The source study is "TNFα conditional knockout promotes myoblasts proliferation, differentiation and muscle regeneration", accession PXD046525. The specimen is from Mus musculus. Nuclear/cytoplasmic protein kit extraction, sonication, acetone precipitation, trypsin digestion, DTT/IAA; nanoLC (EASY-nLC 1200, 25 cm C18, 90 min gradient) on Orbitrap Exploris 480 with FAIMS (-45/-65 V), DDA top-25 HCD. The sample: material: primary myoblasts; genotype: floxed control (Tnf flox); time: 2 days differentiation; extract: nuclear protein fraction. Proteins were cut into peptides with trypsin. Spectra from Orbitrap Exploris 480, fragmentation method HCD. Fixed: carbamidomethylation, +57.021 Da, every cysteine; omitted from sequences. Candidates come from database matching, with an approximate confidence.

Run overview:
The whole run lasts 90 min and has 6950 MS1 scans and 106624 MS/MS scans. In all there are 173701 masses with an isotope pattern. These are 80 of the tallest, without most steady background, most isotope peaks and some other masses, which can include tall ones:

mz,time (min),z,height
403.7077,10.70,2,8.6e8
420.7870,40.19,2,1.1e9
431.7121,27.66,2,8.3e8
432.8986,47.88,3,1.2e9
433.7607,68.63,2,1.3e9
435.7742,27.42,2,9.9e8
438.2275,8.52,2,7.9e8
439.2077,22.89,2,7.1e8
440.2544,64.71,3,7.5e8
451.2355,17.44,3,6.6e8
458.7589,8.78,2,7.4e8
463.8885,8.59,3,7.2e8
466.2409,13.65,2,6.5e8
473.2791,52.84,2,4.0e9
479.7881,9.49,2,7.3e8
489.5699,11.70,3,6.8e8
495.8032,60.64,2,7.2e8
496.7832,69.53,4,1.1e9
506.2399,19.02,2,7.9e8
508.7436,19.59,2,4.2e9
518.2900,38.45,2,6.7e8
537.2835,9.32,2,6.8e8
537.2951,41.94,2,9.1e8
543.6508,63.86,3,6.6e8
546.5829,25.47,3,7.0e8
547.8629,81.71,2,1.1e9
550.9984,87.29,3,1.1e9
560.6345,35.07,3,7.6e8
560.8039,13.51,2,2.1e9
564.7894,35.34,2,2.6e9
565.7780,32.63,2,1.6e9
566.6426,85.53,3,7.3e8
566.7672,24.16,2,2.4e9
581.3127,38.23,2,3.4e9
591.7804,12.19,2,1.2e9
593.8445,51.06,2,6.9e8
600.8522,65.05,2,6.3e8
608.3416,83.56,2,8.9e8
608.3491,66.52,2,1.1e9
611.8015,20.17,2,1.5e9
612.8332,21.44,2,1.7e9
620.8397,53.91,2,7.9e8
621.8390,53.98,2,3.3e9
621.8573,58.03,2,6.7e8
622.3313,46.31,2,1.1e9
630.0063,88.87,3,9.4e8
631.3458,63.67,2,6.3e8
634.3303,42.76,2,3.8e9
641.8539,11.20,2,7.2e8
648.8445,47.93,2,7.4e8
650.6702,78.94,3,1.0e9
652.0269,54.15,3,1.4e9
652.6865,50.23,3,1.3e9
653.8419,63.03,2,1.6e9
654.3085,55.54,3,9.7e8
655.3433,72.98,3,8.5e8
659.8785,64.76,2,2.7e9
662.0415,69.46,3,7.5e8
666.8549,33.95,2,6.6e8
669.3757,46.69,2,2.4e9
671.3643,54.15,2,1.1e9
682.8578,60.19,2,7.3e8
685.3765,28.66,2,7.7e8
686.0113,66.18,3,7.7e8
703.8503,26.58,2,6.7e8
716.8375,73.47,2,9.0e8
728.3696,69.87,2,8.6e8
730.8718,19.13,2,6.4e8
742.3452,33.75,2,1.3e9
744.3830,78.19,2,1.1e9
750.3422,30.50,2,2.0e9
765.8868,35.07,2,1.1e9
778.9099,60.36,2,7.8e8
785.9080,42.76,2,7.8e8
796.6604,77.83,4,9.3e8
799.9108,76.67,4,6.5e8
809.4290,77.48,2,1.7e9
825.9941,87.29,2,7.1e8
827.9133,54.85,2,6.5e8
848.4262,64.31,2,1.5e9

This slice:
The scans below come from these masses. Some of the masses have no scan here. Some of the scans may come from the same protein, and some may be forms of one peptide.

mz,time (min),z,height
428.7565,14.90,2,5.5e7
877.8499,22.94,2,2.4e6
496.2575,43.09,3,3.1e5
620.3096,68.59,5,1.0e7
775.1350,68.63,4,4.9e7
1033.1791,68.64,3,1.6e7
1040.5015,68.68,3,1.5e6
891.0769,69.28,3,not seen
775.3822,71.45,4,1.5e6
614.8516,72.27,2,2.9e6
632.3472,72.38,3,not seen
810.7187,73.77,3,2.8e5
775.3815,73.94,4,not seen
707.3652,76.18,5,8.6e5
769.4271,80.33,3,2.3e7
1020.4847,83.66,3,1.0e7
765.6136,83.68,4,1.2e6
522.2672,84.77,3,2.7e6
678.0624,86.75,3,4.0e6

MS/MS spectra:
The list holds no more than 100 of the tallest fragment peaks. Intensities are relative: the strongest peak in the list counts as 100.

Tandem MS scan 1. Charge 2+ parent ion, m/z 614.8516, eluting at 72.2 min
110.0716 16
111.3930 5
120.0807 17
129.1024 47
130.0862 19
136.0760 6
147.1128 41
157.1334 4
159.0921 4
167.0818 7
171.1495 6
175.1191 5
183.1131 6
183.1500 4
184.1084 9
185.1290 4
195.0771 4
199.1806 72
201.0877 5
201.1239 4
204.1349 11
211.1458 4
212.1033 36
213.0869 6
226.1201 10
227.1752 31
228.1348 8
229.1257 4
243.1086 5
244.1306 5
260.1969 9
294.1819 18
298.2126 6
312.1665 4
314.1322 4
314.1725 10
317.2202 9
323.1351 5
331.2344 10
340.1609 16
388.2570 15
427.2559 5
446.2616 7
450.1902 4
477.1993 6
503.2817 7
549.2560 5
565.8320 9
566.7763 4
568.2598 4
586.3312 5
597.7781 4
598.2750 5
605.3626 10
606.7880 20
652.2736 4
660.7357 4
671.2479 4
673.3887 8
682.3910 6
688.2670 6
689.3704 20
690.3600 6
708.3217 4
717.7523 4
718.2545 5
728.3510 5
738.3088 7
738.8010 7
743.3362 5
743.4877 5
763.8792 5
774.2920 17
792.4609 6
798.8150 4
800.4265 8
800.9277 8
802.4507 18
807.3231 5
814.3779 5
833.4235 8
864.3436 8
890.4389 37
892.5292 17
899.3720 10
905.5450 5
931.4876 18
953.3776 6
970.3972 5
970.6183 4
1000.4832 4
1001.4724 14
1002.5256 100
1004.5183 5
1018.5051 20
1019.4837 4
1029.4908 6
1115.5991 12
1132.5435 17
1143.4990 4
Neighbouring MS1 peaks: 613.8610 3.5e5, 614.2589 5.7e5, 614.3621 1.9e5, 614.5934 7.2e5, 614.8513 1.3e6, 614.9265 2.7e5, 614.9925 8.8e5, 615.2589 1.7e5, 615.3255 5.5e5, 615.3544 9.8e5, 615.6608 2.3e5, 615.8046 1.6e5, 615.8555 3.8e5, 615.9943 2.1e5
Candidates:
1) IIAELWDAGIK: 0.99
Assigned peaks:
147.11  y1
260.20  y2
317.22  y3
388.26  y4
503.28  y5
802.45  y7
931.49  y8
1002.53  y9
1115.60  y10
227.18  b2
298.21  b3
427.26  b4
129.10  y1-H2O
130.09  y1-NH3
199.18  a2
314.17  internal IAE
159.09  imm. W

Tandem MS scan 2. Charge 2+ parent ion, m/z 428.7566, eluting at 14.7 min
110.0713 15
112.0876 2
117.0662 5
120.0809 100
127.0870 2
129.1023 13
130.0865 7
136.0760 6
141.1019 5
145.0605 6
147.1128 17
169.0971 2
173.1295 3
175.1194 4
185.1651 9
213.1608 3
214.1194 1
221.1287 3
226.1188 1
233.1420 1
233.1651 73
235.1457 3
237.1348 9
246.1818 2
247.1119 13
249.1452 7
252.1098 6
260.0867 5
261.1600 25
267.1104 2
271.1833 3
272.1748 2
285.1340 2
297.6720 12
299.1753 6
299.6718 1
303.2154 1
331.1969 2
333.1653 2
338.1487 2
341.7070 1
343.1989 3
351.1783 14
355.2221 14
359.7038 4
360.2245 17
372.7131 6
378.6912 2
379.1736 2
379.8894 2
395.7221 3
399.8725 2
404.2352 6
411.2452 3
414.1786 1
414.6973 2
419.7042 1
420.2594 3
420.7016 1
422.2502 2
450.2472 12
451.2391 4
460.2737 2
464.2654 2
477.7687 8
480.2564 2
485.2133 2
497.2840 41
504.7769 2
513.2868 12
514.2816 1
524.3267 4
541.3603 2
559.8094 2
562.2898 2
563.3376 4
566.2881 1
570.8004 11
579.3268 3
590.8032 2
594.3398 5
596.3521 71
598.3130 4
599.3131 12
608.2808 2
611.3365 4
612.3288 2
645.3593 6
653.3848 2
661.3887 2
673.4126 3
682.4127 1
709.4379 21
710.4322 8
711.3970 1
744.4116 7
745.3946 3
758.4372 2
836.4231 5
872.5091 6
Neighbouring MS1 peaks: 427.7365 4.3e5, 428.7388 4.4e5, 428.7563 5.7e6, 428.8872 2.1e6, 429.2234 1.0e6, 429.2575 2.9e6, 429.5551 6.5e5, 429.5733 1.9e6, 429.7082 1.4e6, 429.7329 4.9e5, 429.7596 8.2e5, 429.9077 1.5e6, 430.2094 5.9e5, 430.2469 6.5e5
Candidates:
1) FLVHNVK: 0.99
Assigned peaks:
147.11  y1
246.18  y2
596.35  y5
709.44  y6
355.22  y6++
261.16  b2
360.22  b3
497.28  b4
249.15  b4++
611.34  b5
129.10  y1-H2O
130.09  y1-NH3
343.20  y3-NH3
480.26  y4-NH3
579.33  y5-NH3
233.17  a2
185.17  internal LV-CO
213.16  internal LV
214.12  internal NV
237.13  internal VH
252.11  internal HN
351.18  internal VHN
450.25  internal VHNV
464.27  internal LVHN
110.07  imm. H
120.08  imm. F

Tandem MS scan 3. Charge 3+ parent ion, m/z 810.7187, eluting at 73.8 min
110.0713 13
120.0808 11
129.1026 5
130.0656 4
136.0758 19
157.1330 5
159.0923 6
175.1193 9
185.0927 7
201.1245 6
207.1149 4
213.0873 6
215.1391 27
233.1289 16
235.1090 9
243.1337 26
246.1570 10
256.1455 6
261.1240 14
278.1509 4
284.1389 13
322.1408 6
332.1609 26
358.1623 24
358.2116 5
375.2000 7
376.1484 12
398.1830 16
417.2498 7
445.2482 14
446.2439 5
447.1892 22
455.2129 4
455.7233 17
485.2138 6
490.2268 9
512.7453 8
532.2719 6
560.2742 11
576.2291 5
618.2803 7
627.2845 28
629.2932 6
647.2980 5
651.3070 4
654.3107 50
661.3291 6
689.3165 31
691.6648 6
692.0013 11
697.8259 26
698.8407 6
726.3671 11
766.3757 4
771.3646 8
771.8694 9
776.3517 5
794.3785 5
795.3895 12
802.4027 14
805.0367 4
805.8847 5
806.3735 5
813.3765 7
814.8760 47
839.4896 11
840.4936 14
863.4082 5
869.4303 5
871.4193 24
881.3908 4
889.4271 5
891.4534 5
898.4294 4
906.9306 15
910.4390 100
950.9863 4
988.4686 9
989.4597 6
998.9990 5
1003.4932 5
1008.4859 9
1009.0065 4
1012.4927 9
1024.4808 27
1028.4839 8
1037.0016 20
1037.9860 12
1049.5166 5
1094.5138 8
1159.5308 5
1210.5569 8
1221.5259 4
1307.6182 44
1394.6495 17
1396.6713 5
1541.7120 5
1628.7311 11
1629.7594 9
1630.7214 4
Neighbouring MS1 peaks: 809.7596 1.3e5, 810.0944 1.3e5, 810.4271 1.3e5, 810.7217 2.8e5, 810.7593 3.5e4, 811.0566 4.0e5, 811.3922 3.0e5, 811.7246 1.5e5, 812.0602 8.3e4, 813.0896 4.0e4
Candidates:
1) IEDPYAISFSPWNPSVHDEAR: 0.99
Assigned peaks:
175.12  y1
246.16  y2
375.20  y3
490.23  y4
627.28  y5
813.38  y7
910.44  y8
455.72  y8++
1024.48  y9
512.75  y9++
1210.56  y10
1307.62  y11
654.31  y11++
1394.65  y12
697.83  y12++
1541.71  y13
771.36  y13++
1628.73  y14
814.88  y14++
871.42  y15++
906.93  y16++
988.47  y17++
1037.00  y18++
691.66  y18+++
1094.51  y19++
243.13  b2
358.16  b3
455.21  b4
618.28  b5
689.32  b6
802.40  b7
889.43  b8
1028.48  b18++
805.88  y14-H2O++
806.37  y14-NH3++
898.43  y16-NH3++
215.14  a2
805.04  parent-NH3+++
185.09  internal SP
201.12  internal IS
207.11  internal YA-CO
213.09  internal DP
233.13  internal PY-CO
235.11  internal YA
256.15  internal PW-CO
261.12  internal PY
284.14  internal PW
322.14  internal SFS
332.16  internal PYA
376.15  internal DPY
398.18  internal PWN
445.25  internal PYAI
447.19  internal DPYA
485.21  internal SPWN
110.07  imm. H
120.08  imm. F
136.08  imm. Y
159.09  imm. W
692.00  y18+++ isotope
771.87  y13++ isotope

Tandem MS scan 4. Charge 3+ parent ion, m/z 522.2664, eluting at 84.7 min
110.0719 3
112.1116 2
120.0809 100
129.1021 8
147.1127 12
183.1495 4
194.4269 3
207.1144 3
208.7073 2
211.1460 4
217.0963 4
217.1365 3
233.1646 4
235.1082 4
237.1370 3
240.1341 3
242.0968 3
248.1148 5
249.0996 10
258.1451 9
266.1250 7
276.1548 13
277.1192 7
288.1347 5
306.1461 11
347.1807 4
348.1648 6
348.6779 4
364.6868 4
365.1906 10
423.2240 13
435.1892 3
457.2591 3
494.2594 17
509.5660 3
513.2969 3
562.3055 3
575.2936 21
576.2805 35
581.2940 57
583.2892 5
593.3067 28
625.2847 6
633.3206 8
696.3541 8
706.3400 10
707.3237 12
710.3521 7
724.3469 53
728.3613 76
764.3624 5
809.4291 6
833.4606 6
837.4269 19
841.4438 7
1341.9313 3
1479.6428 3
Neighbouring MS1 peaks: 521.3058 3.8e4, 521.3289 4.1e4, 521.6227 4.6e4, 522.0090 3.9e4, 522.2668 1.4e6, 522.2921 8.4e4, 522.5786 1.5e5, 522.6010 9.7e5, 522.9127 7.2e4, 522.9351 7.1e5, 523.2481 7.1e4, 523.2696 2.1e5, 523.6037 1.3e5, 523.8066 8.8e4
Candidates:
1) QHVLDMLFSAFEK: 0.99
Assigned peaks:
147.11  y1
276.15  y2
423.22  y3
494.26  y4
581.29  y5
728.36  y6
364.69  y6++
841.44  y7
266.13  b2
365.19  b3
593.31  b5
724.35  b6
837.43  b7
129.10  y1-H2O
258.15  y2-H2O
710.35  y6-H2O
248.11  b2-H2O
249.10  b2-NH3
347.18  b3-H2O
348.16  b3-NH3
575.29  b5-H2O
576.28  b5-NH3
706.34  b6-H2O
707.32  b6-NH3
696.35  a6
809.43  a7
207.11  internal FS-CO
217.10  internal FS-H2O
235.11  internal FS
277.12  internal FE
288.13  internal FSA-H2O
306.15  internal FSA
435.19  internal SAFE
110.07  imm. H
120.08  imm. F

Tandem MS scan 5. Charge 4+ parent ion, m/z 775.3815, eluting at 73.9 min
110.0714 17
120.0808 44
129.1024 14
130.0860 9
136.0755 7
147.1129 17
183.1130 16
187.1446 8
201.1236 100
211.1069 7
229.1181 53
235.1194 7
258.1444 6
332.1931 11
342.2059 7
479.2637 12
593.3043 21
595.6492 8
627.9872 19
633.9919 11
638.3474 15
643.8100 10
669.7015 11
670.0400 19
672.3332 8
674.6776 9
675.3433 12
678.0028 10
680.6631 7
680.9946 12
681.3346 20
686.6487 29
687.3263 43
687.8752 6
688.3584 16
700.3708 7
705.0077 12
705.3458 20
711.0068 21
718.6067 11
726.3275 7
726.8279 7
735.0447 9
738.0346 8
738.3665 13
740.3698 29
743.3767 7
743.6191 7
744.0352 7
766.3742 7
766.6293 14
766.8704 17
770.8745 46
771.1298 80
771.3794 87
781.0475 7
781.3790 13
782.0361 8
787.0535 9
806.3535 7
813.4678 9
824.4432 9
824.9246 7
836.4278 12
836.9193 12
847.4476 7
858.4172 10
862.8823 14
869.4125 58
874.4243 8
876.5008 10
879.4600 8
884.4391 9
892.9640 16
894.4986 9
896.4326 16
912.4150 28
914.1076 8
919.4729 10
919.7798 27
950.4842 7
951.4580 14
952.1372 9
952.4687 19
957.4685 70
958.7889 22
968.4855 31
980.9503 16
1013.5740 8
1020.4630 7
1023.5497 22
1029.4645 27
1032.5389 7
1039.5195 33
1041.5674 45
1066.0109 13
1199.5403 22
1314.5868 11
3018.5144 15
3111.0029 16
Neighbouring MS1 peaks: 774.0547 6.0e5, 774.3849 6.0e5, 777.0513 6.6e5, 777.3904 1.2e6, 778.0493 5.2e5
Candidates:
1) EVLADRPLFPHVLCHN[+0.9840]CAVEFNFGQK: 0.99
Assigned peaks:
147.11  y1
332.19  y3
479.26  y4
593.30  y5
740.37  y6
869.41  y7
968.49  y8
1039.52  y9
1199.54  y10
1314.59  y11
726.33  y12++
806.35  y13++
862.88  y14++
912.42  y15++
980.95  y16++
1029.46  y17++
686.65  y17+++
919.78  y23+++
957.47  y24+++
229.12  b2
342.21  b3
894.50  b8
1041.57  b9
638.35  b11++
687.88  b12++
824.44  b14++
892.96  b15++
595.65  b15+++
950.48  b16++
633.99  b16+++
687.33  b17+++
1066.01  b18++
711.01  b18+++
744.04  b19+++
787.05  b20+++
129.10  y1-H2O
130.09  y1-NH3
258.14  y2-NH3
951.46  y8-NH3
1020.46  y17-H2O++
211.11  b2-H2O
876.50  b8-H2O
1023.55  b9-H2O
884.44  b15-NH3++
201.12  a2
1013.57  a9
770.87  parent-H2O++++
771.13  parent-NH3++++
235.12  internal PH
110.07  imm. H
120.08  imm. F
726.83  y12++ isotope
771.38  parent-NH3++++ isotope

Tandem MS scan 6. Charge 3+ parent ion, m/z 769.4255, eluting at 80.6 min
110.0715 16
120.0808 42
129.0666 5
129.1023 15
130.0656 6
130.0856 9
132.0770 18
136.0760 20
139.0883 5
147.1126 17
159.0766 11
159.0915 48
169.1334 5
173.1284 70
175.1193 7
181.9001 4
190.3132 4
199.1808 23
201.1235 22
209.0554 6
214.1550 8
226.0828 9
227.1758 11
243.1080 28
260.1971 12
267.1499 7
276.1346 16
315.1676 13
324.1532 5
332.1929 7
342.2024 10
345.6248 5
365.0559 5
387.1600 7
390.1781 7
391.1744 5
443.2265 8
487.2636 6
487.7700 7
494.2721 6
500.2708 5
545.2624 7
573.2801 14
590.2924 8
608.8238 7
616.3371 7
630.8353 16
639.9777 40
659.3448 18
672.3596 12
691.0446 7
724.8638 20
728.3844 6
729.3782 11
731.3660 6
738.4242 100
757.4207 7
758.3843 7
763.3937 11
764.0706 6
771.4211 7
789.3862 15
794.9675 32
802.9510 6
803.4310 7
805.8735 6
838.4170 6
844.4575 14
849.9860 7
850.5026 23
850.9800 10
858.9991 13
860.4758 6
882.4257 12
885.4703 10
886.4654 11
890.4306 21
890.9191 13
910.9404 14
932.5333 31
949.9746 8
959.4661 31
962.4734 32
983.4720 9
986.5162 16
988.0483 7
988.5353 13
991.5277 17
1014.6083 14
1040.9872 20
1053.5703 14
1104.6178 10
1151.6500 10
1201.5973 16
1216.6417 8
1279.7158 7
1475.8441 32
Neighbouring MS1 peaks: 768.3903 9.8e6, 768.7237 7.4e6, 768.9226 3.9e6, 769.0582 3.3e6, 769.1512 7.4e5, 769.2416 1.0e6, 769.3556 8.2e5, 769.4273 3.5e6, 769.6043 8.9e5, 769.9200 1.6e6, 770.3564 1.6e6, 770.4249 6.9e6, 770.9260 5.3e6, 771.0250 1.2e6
Candidates:
1) SLNQFQIPVQHYLHELVIK: 0.99
Assigned peaks:
147.11  y1
260.20  y2
1014.61  y8
1151.65  y9
1279.72  y10
1475.84  y12
738.42  y12++
794.97  y13++
859.00  y14++
932.53  y15++
1053.57  y17++
201.12  b2
315.17  b3
443.23  b4
590.29  b5
728.38  b12++
129.10  y1-H2O
130.09  y1-NH3
849.99  y14-H2O++
988.05  y16-NH3++
173.13  a2
342.20  internal ELV
390.18  internal NQF
110.07  imm. H
120.08  imm. F
136.08  imm. Y

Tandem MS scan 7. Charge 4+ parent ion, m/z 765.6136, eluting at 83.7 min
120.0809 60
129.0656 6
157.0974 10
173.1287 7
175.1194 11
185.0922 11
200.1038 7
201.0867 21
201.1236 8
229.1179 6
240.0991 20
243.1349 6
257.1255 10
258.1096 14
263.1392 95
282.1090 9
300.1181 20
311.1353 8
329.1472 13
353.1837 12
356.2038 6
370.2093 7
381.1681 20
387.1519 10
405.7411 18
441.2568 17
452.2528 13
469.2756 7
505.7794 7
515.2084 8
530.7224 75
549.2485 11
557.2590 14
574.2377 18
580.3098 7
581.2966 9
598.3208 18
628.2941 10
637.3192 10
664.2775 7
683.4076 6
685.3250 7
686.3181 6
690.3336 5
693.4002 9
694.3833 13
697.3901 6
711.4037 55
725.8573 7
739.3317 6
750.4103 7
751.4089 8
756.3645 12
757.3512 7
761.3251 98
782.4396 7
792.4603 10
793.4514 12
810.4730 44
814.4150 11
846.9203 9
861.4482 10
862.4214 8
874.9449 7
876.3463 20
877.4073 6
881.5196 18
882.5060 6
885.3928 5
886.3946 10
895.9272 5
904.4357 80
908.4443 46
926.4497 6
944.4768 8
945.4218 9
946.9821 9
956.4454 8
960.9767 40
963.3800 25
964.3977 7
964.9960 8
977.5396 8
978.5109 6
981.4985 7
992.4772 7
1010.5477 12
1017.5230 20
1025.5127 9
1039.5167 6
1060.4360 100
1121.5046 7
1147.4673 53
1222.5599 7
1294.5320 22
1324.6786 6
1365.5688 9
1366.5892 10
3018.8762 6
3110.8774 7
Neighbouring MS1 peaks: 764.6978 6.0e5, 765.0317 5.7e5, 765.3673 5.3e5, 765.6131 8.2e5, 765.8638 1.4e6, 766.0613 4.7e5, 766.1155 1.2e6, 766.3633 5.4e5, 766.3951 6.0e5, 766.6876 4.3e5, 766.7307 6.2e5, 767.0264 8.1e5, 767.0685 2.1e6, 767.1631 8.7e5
Candidates:
1) QQLVELVAEQADLEQAFSPSDPDCVDR: 0.99
Assigned peaks:
175.12  y1
549.25  y4
664.28  y5
761.33  y6
381.17  y6++
876.35  y7
963.38  y8
1060.44  y9
530.72  y9++
1147.47  y10
574.24  y10++
1294.53  y11
1365.57  y12
257.13  b2
370.21  b3
469.28  b4
598.32  b5
711.40  b6
810.47  b7
881.52  b8
1010.55  b9
1324.68  b12
1222.56  y22-H2O++
240.10  b2-NH3
353.18  b3-NH3
452.25  b4-NH3
580.31  b5-H2O
581.30  b5-NH3
693.40  b6-H2O
694.38  b6-NH3
792.46  b7-H2O
793.45  b7-NH3
683.41  a6
157.10  internal SP-CO
185.09  internal SP
200.10  internal QA
201.09  internal AE
201.12  internal VE-CO
229.12  internal VE
243.13  internal EL
258.11  internal EQ
282.11  internal PSD-H2O
300.12  internal PSD
311.14  internal AEQ-H2O
329.15  internal AEQ
387.15  internal SPSD
120.08  imm. F

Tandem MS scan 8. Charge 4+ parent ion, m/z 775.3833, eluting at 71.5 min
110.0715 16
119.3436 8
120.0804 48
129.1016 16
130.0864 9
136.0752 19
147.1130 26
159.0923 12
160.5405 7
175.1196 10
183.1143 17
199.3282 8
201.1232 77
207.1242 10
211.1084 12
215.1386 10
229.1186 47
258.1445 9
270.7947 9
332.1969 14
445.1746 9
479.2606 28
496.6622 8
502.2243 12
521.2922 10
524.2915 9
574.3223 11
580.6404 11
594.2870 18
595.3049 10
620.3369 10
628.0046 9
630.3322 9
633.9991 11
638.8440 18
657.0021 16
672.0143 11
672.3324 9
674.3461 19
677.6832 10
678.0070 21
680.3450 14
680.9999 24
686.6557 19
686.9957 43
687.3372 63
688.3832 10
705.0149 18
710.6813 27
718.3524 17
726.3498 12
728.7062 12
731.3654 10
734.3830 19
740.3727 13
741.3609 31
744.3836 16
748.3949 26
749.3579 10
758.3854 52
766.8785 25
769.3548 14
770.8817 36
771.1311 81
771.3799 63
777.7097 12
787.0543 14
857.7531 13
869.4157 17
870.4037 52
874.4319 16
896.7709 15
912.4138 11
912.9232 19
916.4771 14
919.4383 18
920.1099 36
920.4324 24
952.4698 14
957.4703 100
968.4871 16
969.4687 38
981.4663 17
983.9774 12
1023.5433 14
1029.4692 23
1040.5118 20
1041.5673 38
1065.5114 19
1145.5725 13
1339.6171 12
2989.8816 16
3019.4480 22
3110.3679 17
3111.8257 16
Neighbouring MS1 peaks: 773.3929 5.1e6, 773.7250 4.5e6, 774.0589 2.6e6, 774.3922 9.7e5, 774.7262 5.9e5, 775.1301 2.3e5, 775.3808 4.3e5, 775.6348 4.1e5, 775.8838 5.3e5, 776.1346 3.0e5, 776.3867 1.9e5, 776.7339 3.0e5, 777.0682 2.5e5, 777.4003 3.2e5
The same precursor as scan 5, but 2 min earlier. A modification may sit on another residue here, which would move the fragments between the two sites. Shared peaks include that scan's b9, y1, y3, y4, y15++, y17++, y17+++ and y24+++.
Candidates:
1) EVLADRPLFPHVLCHNCAVEFN[+0.9840]FGQK: 0.90
Assigned peaks:
147.11  y1
332.20  y3
479.26  y4
594.29  y5
741.36  y6
870.40  y7
969.47  y8
1040.51  y9
912.41  y15++
1029.47  y17++
686.66  y17+++
857.75  y21+++
957.47  y24+++
718.35  y24++++
229.12  b2
1041.57  b9
521.29  b9++
687.00  b17+++
1065.51  b18++
710.68  b18+++
129.10  y1-H2O
130.09  y1-NH3
258.14  y2-NH3
211.11  b2-H2O
1023.54  b9-H2O
201.12  a2
770.88  parent-H2O++++
771.13  parent-NH3++++
110.07  imm. H
120.08  imm. F
771.38  parent-NH3++++ isotope
912.92  y15++ isotope

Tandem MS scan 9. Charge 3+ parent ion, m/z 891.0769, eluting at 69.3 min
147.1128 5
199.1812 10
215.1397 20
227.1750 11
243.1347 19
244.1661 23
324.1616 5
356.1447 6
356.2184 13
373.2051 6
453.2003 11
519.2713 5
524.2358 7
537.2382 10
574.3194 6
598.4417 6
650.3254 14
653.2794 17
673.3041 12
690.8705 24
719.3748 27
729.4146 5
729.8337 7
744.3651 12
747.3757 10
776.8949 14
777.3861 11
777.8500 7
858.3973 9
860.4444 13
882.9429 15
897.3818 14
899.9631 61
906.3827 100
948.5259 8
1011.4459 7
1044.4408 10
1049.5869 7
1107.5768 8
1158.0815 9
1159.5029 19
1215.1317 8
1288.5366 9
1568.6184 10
Candidates:
1) LLEYMPLPPEEAEN[+0.9840]GENAGNEEPK: 0.95
Assigned peaks:
147.11  y1
244.17  y2
373.21  y3
673.30  y6
744.37  y7
858.40  y8
1044.44  y10
1159.50  y11
1288.54  y12
906.38  y17++
1011.45  y19++
227.18  b2
356.22  b3
519.27  b4
650.33  b5
747.38  b6
860.44  b7
897.38  y17-H2O++
199.18  a2
215.14  internal LE-CO
243.13  internal LE
356.14  internal PEE
453.20  internal PPEE
524.24  internal PPEEA
537.24  internal LEYM
653.28  internal PPEEAE

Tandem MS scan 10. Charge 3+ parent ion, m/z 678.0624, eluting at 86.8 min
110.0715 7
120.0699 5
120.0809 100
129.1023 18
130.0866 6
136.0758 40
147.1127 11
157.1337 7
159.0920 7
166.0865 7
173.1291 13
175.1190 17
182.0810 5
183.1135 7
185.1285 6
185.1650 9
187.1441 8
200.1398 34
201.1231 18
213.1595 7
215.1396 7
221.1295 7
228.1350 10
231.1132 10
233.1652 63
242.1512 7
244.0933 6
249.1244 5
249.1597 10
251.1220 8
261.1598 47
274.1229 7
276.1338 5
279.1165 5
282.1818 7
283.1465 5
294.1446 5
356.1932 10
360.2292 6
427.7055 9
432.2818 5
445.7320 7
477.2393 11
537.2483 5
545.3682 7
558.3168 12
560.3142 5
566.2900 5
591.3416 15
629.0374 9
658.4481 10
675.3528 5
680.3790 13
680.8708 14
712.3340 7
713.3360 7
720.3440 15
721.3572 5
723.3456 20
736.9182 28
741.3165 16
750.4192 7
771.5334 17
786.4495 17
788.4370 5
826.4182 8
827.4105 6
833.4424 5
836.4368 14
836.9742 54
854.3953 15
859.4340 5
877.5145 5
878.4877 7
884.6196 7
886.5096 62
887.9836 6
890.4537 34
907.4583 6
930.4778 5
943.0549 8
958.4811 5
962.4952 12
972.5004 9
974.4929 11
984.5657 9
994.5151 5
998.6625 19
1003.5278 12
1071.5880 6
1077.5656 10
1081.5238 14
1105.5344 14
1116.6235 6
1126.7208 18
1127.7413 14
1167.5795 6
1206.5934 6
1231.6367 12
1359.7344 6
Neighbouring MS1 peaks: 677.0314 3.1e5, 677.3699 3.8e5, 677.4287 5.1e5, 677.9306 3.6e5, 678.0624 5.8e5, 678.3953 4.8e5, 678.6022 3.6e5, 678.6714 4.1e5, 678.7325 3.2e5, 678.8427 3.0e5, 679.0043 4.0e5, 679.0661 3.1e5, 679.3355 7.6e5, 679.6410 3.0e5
Candidates:
1) FLVTVIKDLLGLCEQKR: 0.99
Assigned peaks:
175.12  y1
560.31  y4
720.34  y5
833.44  y6
890.45  y7
445.73  y7++
1003.53  y8
1116.62  y9
1231.64  y10
1359.73  y11
680.38  y11++
786.45  y13++
836.97  y14++
558.32  y14+++
886.51  y15++
591.34  y15+++
943.05  y16++
629.04  y16+++
261.16  b2
360.23  b3
736.92  b13++
877.51  y15-H2O++
233.17  a2
173.13  internal VT-CO
183.11  internal VT-H2O
185.17  internal LV-CO
201.12  internal VT
213.16  internal LV
274.12  internal LC
120.08  imm. F
Likely also present: NLQNLLILTAIK (2+), giving y1 147.11, b2 228.14, b3 356.19, y4 432.28, y5 545.37, y6 658.45, y7 771.53, y8 884.62, y9 998.66, y10 1126.72

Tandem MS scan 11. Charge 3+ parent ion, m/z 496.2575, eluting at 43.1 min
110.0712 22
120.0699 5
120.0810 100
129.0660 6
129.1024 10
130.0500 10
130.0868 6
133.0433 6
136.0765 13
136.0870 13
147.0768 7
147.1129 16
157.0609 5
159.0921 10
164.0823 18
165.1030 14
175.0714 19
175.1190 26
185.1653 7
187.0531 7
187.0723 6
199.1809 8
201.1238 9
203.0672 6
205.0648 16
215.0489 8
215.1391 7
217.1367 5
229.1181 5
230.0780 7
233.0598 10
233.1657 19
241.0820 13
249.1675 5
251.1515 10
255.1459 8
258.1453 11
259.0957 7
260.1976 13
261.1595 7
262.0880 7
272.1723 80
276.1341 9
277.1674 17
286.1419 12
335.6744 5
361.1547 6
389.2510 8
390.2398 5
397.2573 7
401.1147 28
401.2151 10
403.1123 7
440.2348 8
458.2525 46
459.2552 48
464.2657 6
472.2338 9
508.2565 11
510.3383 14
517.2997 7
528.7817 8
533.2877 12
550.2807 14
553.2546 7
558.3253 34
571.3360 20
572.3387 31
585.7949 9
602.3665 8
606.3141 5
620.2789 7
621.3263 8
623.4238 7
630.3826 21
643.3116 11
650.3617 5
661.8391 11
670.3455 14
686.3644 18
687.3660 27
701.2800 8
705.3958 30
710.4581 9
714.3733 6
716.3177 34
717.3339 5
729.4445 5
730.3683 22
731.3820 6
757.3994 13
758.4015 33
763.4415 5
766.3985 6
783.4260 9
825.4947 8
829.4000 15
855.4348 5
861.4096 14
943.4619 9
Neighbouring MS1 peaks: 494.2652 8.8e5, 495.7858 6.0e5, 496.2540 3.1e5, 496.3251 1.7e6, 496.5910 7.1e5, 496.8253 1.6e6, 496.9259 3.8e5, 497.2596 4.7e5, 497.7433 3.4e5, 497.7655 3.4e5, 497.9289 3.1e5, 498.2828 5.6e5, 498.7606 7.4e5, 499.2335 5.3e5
Candidates:
1) FQEEENSLLHLK: 0.99
Assigned peaks:
147.11  y1
260.20  y2
397.26  y3
510.34  y4
623.42  y5
710.46  y6
606.31  y10++
670.35  y11++
276.13  b2
129.10  y1-H2O
130.09  y1-NH3
533.29  y9-NH3++
661.84  y11-NH3++
110.07  imm. H
120.08  imm. F

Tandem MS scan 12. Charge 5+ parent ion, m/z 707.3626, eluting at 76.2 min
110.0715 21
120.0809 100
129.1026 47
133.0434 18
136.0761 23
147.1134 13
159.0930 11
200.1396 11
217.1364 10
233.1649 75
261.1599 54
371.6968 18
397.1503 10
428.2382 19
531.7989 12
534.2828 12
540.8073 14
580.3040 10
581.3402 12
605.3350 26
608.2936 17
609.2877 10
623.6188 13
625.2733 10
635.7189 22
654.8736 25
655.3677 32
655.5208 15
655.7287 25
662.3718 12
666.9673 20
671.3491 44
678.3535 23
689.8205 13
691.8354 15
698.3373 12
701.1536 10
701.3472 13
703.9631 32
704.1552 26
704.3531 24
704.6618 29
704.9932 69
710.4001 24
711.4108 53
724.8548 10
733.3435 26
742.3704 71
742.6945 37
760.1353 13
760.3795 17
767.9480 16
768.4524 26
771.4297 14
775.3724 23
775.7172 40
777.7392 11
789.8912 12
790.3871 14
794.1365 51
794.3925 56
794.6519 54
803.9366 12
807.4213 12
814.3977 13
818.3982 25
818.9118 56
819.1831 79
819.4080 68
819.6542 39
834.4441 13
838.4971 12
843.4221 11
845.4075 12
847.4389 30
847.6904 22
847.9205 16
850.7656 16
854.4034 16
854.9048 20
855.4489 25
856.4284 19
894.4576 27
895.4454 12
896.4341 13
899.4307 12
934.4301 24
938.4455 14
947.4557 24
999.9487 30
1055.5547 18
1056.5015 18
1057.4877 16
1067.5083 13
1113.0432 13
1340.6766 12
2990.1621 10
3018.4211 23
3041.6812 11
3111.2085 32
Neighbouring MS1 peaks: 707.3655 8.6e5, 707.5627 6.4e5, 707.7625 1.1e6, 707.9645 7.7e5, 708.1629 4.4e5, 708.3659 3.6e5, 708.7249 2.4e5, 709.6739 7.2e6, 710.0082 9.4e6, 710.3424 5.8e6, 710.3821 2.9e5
Candidates:
1) FLVHNVKELEVLLMCNKSYCAEIAHNVSSK: 0.99
Assigned peaks:
147.11  y1
534.28  y5
671.35  y6
371.70  y7++
428.24  y8++
1055.55  y10
608.29  y11++
689.82  y12++
733.34  y13++
854.40  y15++
934.43  y16++
999.95  y17++
666.97  y17+++
1056.50  y18++
704.66  y18+++
1113.04  y19++
775.37  y20+++
818.40  y21+++
261.16  b2
710.40  b6
838.50  b7
540.81  b9++
605.34  b10++
654.87  b11++
711.41  b12++
767.95  b13++
129.10  y1-H2O
845.41  y15-H2O++
233.16  a2
703.96  parent-NH3^5
110.07  imm. H
120.08  imm. F
133.04  imm. C(cam)
136.08  imm. Y
704.99  y18+++ isotope
768.45  b13++ isotope
854.90  y15++ isotope

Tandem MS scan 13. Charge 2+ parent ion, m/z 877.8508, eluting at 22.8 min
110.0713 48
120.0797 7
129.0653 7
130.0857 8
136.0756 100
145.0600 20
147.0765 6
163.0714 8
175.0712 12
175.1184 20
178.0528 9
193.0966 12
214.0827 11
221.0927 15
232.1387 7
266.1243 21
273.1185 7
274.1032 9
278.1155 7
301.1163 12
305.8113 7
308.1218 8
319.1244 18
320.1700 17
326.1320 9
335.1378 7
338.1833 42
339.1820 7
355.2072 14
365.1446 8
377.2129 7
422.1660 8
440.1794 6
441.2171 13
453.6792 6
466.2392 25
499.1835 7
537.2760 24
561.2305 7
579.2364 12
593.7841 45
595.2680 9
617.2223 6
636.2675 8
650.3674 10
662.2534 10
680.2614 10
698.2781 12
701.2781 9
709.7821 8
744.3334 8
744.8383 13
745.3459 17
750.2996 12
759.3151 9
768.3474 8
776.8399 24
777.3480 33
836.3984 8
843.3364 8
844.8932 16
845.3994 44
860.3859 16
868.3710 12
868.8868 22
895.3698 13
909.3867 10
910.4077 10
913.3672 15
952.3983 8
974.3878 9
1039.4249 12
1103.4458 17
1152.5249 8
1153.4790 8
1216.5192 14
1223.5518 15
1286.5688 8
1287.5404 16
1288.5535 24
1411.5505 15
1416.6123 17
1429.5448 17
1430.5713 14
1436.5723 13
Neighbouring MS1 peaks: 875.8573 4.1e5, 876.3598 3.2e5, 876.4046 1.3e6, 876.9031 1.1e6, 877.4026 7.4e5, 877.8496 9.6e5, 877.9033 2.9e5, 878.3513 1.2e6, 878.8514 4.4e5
Candidates: none found

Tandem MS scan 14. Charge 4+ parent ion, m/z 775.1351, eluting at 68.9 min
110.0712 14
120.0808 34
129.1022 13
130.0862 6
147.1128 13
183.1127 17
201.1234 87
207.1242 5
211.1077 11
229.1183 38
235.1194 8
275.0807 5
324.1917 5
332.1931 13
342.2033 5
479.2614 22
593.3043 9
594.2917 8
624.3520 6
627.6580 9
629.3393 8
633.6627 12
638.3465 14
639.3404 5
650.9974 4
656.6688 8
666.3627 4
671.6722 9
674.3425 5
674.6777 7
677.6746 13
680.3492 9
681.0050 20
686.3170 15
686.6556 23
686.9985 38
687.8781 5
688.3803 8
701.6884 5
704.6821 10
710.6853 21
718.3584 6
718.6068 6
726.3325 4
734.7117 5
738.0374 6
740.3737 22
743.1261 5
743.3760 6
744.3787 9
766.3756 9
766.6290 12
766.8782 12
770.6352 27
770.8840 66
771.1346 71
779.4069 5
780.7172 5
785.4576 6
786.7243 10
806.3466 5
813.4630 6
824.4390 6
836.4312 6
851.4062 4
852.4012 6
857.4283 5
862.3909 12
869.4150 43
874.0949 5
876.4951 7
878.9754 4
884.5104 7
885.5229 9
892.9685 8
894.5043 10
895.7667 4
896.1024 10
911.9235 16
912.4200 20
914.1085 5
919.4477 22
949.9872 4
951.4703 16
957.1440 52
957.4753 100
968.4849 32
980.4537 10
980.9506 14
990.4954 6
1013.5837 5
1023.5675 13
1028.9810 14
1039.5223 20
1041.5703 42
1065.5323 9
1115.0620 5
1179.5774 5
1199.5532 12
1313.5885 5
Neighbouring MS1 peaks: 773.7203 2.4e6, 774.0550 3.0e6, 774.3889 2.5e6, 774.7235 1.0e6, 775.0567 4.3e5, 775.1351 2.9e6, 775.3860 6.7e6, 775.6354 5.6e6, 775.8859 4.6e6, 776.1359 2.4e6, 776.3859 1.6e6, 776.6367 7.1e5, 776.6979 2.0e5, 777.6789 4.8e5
Relative to scan 5, this peptide measures about 0.99 Da lighter. Recurring here: scan 5's y3, y4, y5, y6, y7, y8, y9 and y10. Moved by the same mass, divided by the ion's charge: that scan's b16++ to 949.99, b16+++ to 633.66, b17+++ to 687.00, b18++ to 1065.53, b18+++ to 710.69.
Candidates:
1) EVLADRPLFPHVLCHNCAVEFNFGQK: 0.99
Assigned peaks:
147.11  y1
332.19  y3
479.26  y4
593.30  y5
740.37  y6
869.42  y7
968.48  y8
1039.52  y9
1199.55  y10
1313.59  y11
862.39  y14++
911.92  y15++
980.45  y16++
1028.98  y17++
686.32  y17+++
857.43  y21+++
895.77  y22+++
919.45  y23+++
957.14  y24+++
229.12  b2
342.20  b3
894.50  b8
1041.57  b9
638.35  b11++
687.88  b12++
824.44  b14++
892.97  b15++
949.99  b16++
633.66  b16+++
687.00  b17+++
1065.53  b18++
710.69  b18+++
1115.06  b19++
1179.58  b20++
786.72  b20+++
129.10  y1-H2O
130.09  y1-NH3
851.41  y7-H2O
211.11  b2-H2O
324.19  b3-H2O
666.36  b6-H2O
876.50  b8-H2O
1023.57  b9-H2O
629.34  b11-H2O++
201.12  a2
1013.58  a9
770.64  parent-H2O++++
770.88  parent-NH3++++
207.12  internal PH-CO
235.12  internal PH
275.08  internal NC
110.07  imm. H
120.08  imm. F
686.66  y17+++ isotope
688.38  b12++ isotope
771.13  parent-NH3++++ isotope
896.10  y22+++ isotope
912.42  y15++ isotope
957.48  y24+++ isotope
980.95  y16++ isotope

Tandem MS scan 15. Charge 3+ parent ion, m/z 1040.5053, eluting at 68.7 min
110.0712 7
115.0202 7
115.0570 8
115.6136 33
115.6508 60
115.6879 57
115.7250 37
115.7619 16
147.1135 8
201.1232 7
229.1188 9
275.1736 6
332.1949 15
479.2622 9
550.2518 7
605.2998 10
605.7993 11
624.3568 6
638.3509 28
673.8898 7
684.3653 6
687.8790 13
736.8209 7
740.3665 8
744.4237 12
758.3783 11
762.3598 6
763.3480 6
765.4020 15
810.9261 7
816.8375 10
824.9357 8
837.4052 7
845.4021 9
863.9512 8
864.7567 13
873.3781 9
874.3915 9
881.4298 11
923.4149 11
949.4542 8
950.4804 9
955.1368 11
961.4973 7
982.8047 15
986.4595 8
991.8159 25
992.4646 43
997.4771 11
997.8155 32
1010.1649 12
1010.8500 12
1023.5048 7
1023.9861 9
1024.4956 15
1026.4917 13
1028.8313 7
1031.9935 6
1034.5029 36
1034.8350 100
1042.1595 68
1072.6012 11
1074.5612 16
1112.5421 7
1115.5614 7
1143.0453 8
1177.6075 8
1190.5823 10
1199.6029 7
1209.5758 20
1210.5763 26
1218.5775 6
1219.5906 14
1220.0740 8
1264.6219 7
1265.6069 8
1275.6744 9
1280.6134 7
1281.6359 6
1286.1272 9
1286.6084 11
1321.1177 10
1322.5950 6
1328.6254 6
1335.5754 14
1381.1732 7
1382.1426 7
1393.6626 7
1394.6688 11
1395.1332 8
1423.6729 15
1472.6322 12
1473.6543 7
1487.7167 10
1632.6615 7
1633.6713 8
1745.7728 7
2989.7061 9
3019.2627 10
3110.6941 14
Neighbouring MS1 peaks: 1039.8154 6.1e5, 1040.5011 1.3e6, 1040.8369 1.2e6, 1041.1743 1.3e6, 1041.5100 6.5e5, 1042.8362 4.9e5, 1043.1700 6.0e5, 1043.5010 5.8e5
Candidates:
1) EVLADRPLFPHVLCHNCAVEFNFGQK with a sodium ion in place of a proton (+21.982 Da); the site is not settled: 0.40
Assigned peaks:
147.11  y1
275.17  y2
332.19  y3
479.26  y4
740.37  y6
1335.58  y11
1472.63  y12
736.82  y12++
1632.66  y13
816.84  y13++
1745.77  y14
873.38  y14++
1218.58  y20++
229.12  b2
684.37  b6
1275.67  b11
638.35  b11++
687.88  b12++
744.42  b13++
1190.58  b20++
1321.12  b22++
1394.67  b23++
1209.58  y20-H2O++
201.12  a2
1034.50  parent-H2O+++
1034.84  parent-NH3+++
110.07  imm. H
1633.67  y13 isotope

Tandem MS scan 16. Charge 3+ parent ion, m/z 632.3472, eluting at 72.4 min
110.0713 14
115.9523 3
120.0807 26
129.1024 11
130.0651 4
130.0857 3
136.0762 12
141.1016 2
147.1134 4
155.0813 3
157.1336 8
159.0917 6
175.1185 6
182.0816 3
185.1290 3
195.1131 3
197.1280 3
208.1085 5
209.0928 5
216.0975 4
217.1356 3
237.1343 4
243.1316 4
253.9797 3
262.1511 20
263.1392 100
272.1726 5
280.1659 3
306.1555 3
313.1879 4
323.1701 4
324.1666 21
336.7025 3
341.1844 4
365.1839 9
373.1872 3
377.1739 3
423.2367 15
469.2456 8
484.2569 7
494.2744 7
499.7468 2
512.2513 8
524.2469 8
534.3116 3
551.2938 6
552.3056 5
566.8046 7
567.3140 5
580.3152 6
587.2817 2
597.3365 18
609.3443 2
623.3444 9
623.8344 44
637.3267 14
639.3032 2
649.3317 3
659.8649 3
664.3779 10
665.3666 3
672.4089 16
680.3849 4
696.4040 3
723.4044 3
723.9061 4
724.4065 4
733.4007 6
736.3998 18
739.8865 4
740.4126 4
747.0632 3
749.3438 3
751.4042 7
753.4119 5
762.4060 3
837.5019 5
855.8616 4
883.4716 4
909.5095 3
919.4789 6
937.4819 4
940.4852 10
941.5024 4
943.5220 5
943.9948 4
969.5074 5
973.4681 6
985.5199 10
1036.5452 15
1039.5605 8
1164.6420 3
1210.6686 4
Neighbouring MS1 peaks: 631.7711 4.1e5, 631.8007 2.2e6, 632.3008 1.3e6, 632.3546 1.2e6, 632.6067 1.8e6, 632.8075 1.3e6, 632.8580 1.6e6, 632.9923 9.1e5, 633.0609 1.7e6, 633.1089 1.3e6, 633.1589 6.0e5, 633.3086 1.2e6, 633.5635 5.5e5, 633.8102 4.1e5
Candidates:
1) SVHVAGLSWVKPGSVQPF: 0.99
Assigned peaks:
263.14  y2
324.17  b3
423.24  b4
494.27  b5
551.29  b6
664.38  b7
751.40  b8
937.48  b9
469.25  b9++
1036.55  b10
1164.64  b11
659.86  b13++
373.19  y3-H2O
941.50  y9-NH3
306.16  b3-H2O
733.40  b8-H2O
919.48  b9-H2O
341.18  internal PGSV
110.07  imm. H
120.08  imm. F
159.09  imm. W

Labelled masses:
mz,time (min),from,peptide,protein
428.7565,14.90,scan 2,FLVHNVK,Rpl32
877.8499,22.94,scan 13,unlabelled,-
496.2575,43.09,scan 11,FQEEENSLLHLK,Pon2
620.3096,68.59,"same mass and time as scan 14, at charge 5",EVLADRPLFPHVLCHNCAVEFNFGQK,Hnrnpu
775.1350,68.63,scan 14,EVLADRPLFPHVLCHNCAVEFNFGQK,Hnrnpu
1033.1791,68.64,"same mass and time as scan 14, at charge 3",EVLADRPLFPHVLCHNCAVEFNFGQK,Hnrnpu
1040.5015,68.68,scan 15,EVLADRPLFPHVLCHNCAVEFNFGQK + a sodium ion in place of a proton (+21.982 Da) (site open) (only a guess),"Hnrnpu, if the peptide is right"
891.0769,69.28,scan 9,LLEYMPLPPEEAEN[+0.9840]GENAGNEEPK,Api5
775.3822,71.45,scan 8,EVLADRPLFPHVLCHNCAVEFN[+0.9840]FGQK,Hnrnpu
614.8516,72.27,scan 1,IIAELWDAGIK,Hars2
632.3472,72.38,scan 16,SVHVAGLSWVKPGSVQPF,Aktip
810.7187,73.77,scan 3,IEDPYAISFSPWNPSVHDEAR,Aktip
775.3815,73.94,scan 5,EVLADRPLFPHVLCHN[+0.9840]CAVEFNFGQK,Hnrnpu
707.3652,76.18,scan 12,FLVHNVKELEVLLMCNKSYCAEIAHNVSSK,Rpl32
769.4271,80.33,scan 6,SLNQFQIPVQHYLHELVIK,Rmc1
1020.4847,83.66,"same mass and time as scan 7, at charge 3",QQLVELVAEQADLEQAFSPSDPDCVDR,Api5
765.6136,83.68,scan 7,QQLVELVAEQADLEQAFSPSDPDCVDR,Api5
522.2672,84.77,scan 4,QHVLDMLFSAFEK,Gtf2f2
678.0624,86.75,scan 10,FLVTVIKDLLGLCEQKR,Xpo1

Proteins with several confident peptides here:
- Scans 2 and 12: 2 peptides of Large ribosomal subunit protein eL32 (Rpl32, P62911). These scans cover residues 77-106 of its 135 residues.
- Scans 3 and 16: 2 peptides of AKT-interacting protein (Aktip, Q64362). These scans cover residues 230-250 and 266-283 of its 292 residues.
- Scans 7 and 9: 2 peptides of Apoptosis inhibitor 5 (Api5, O35841). These scans cover residues 211-237 and 314-337 of its 504 residues.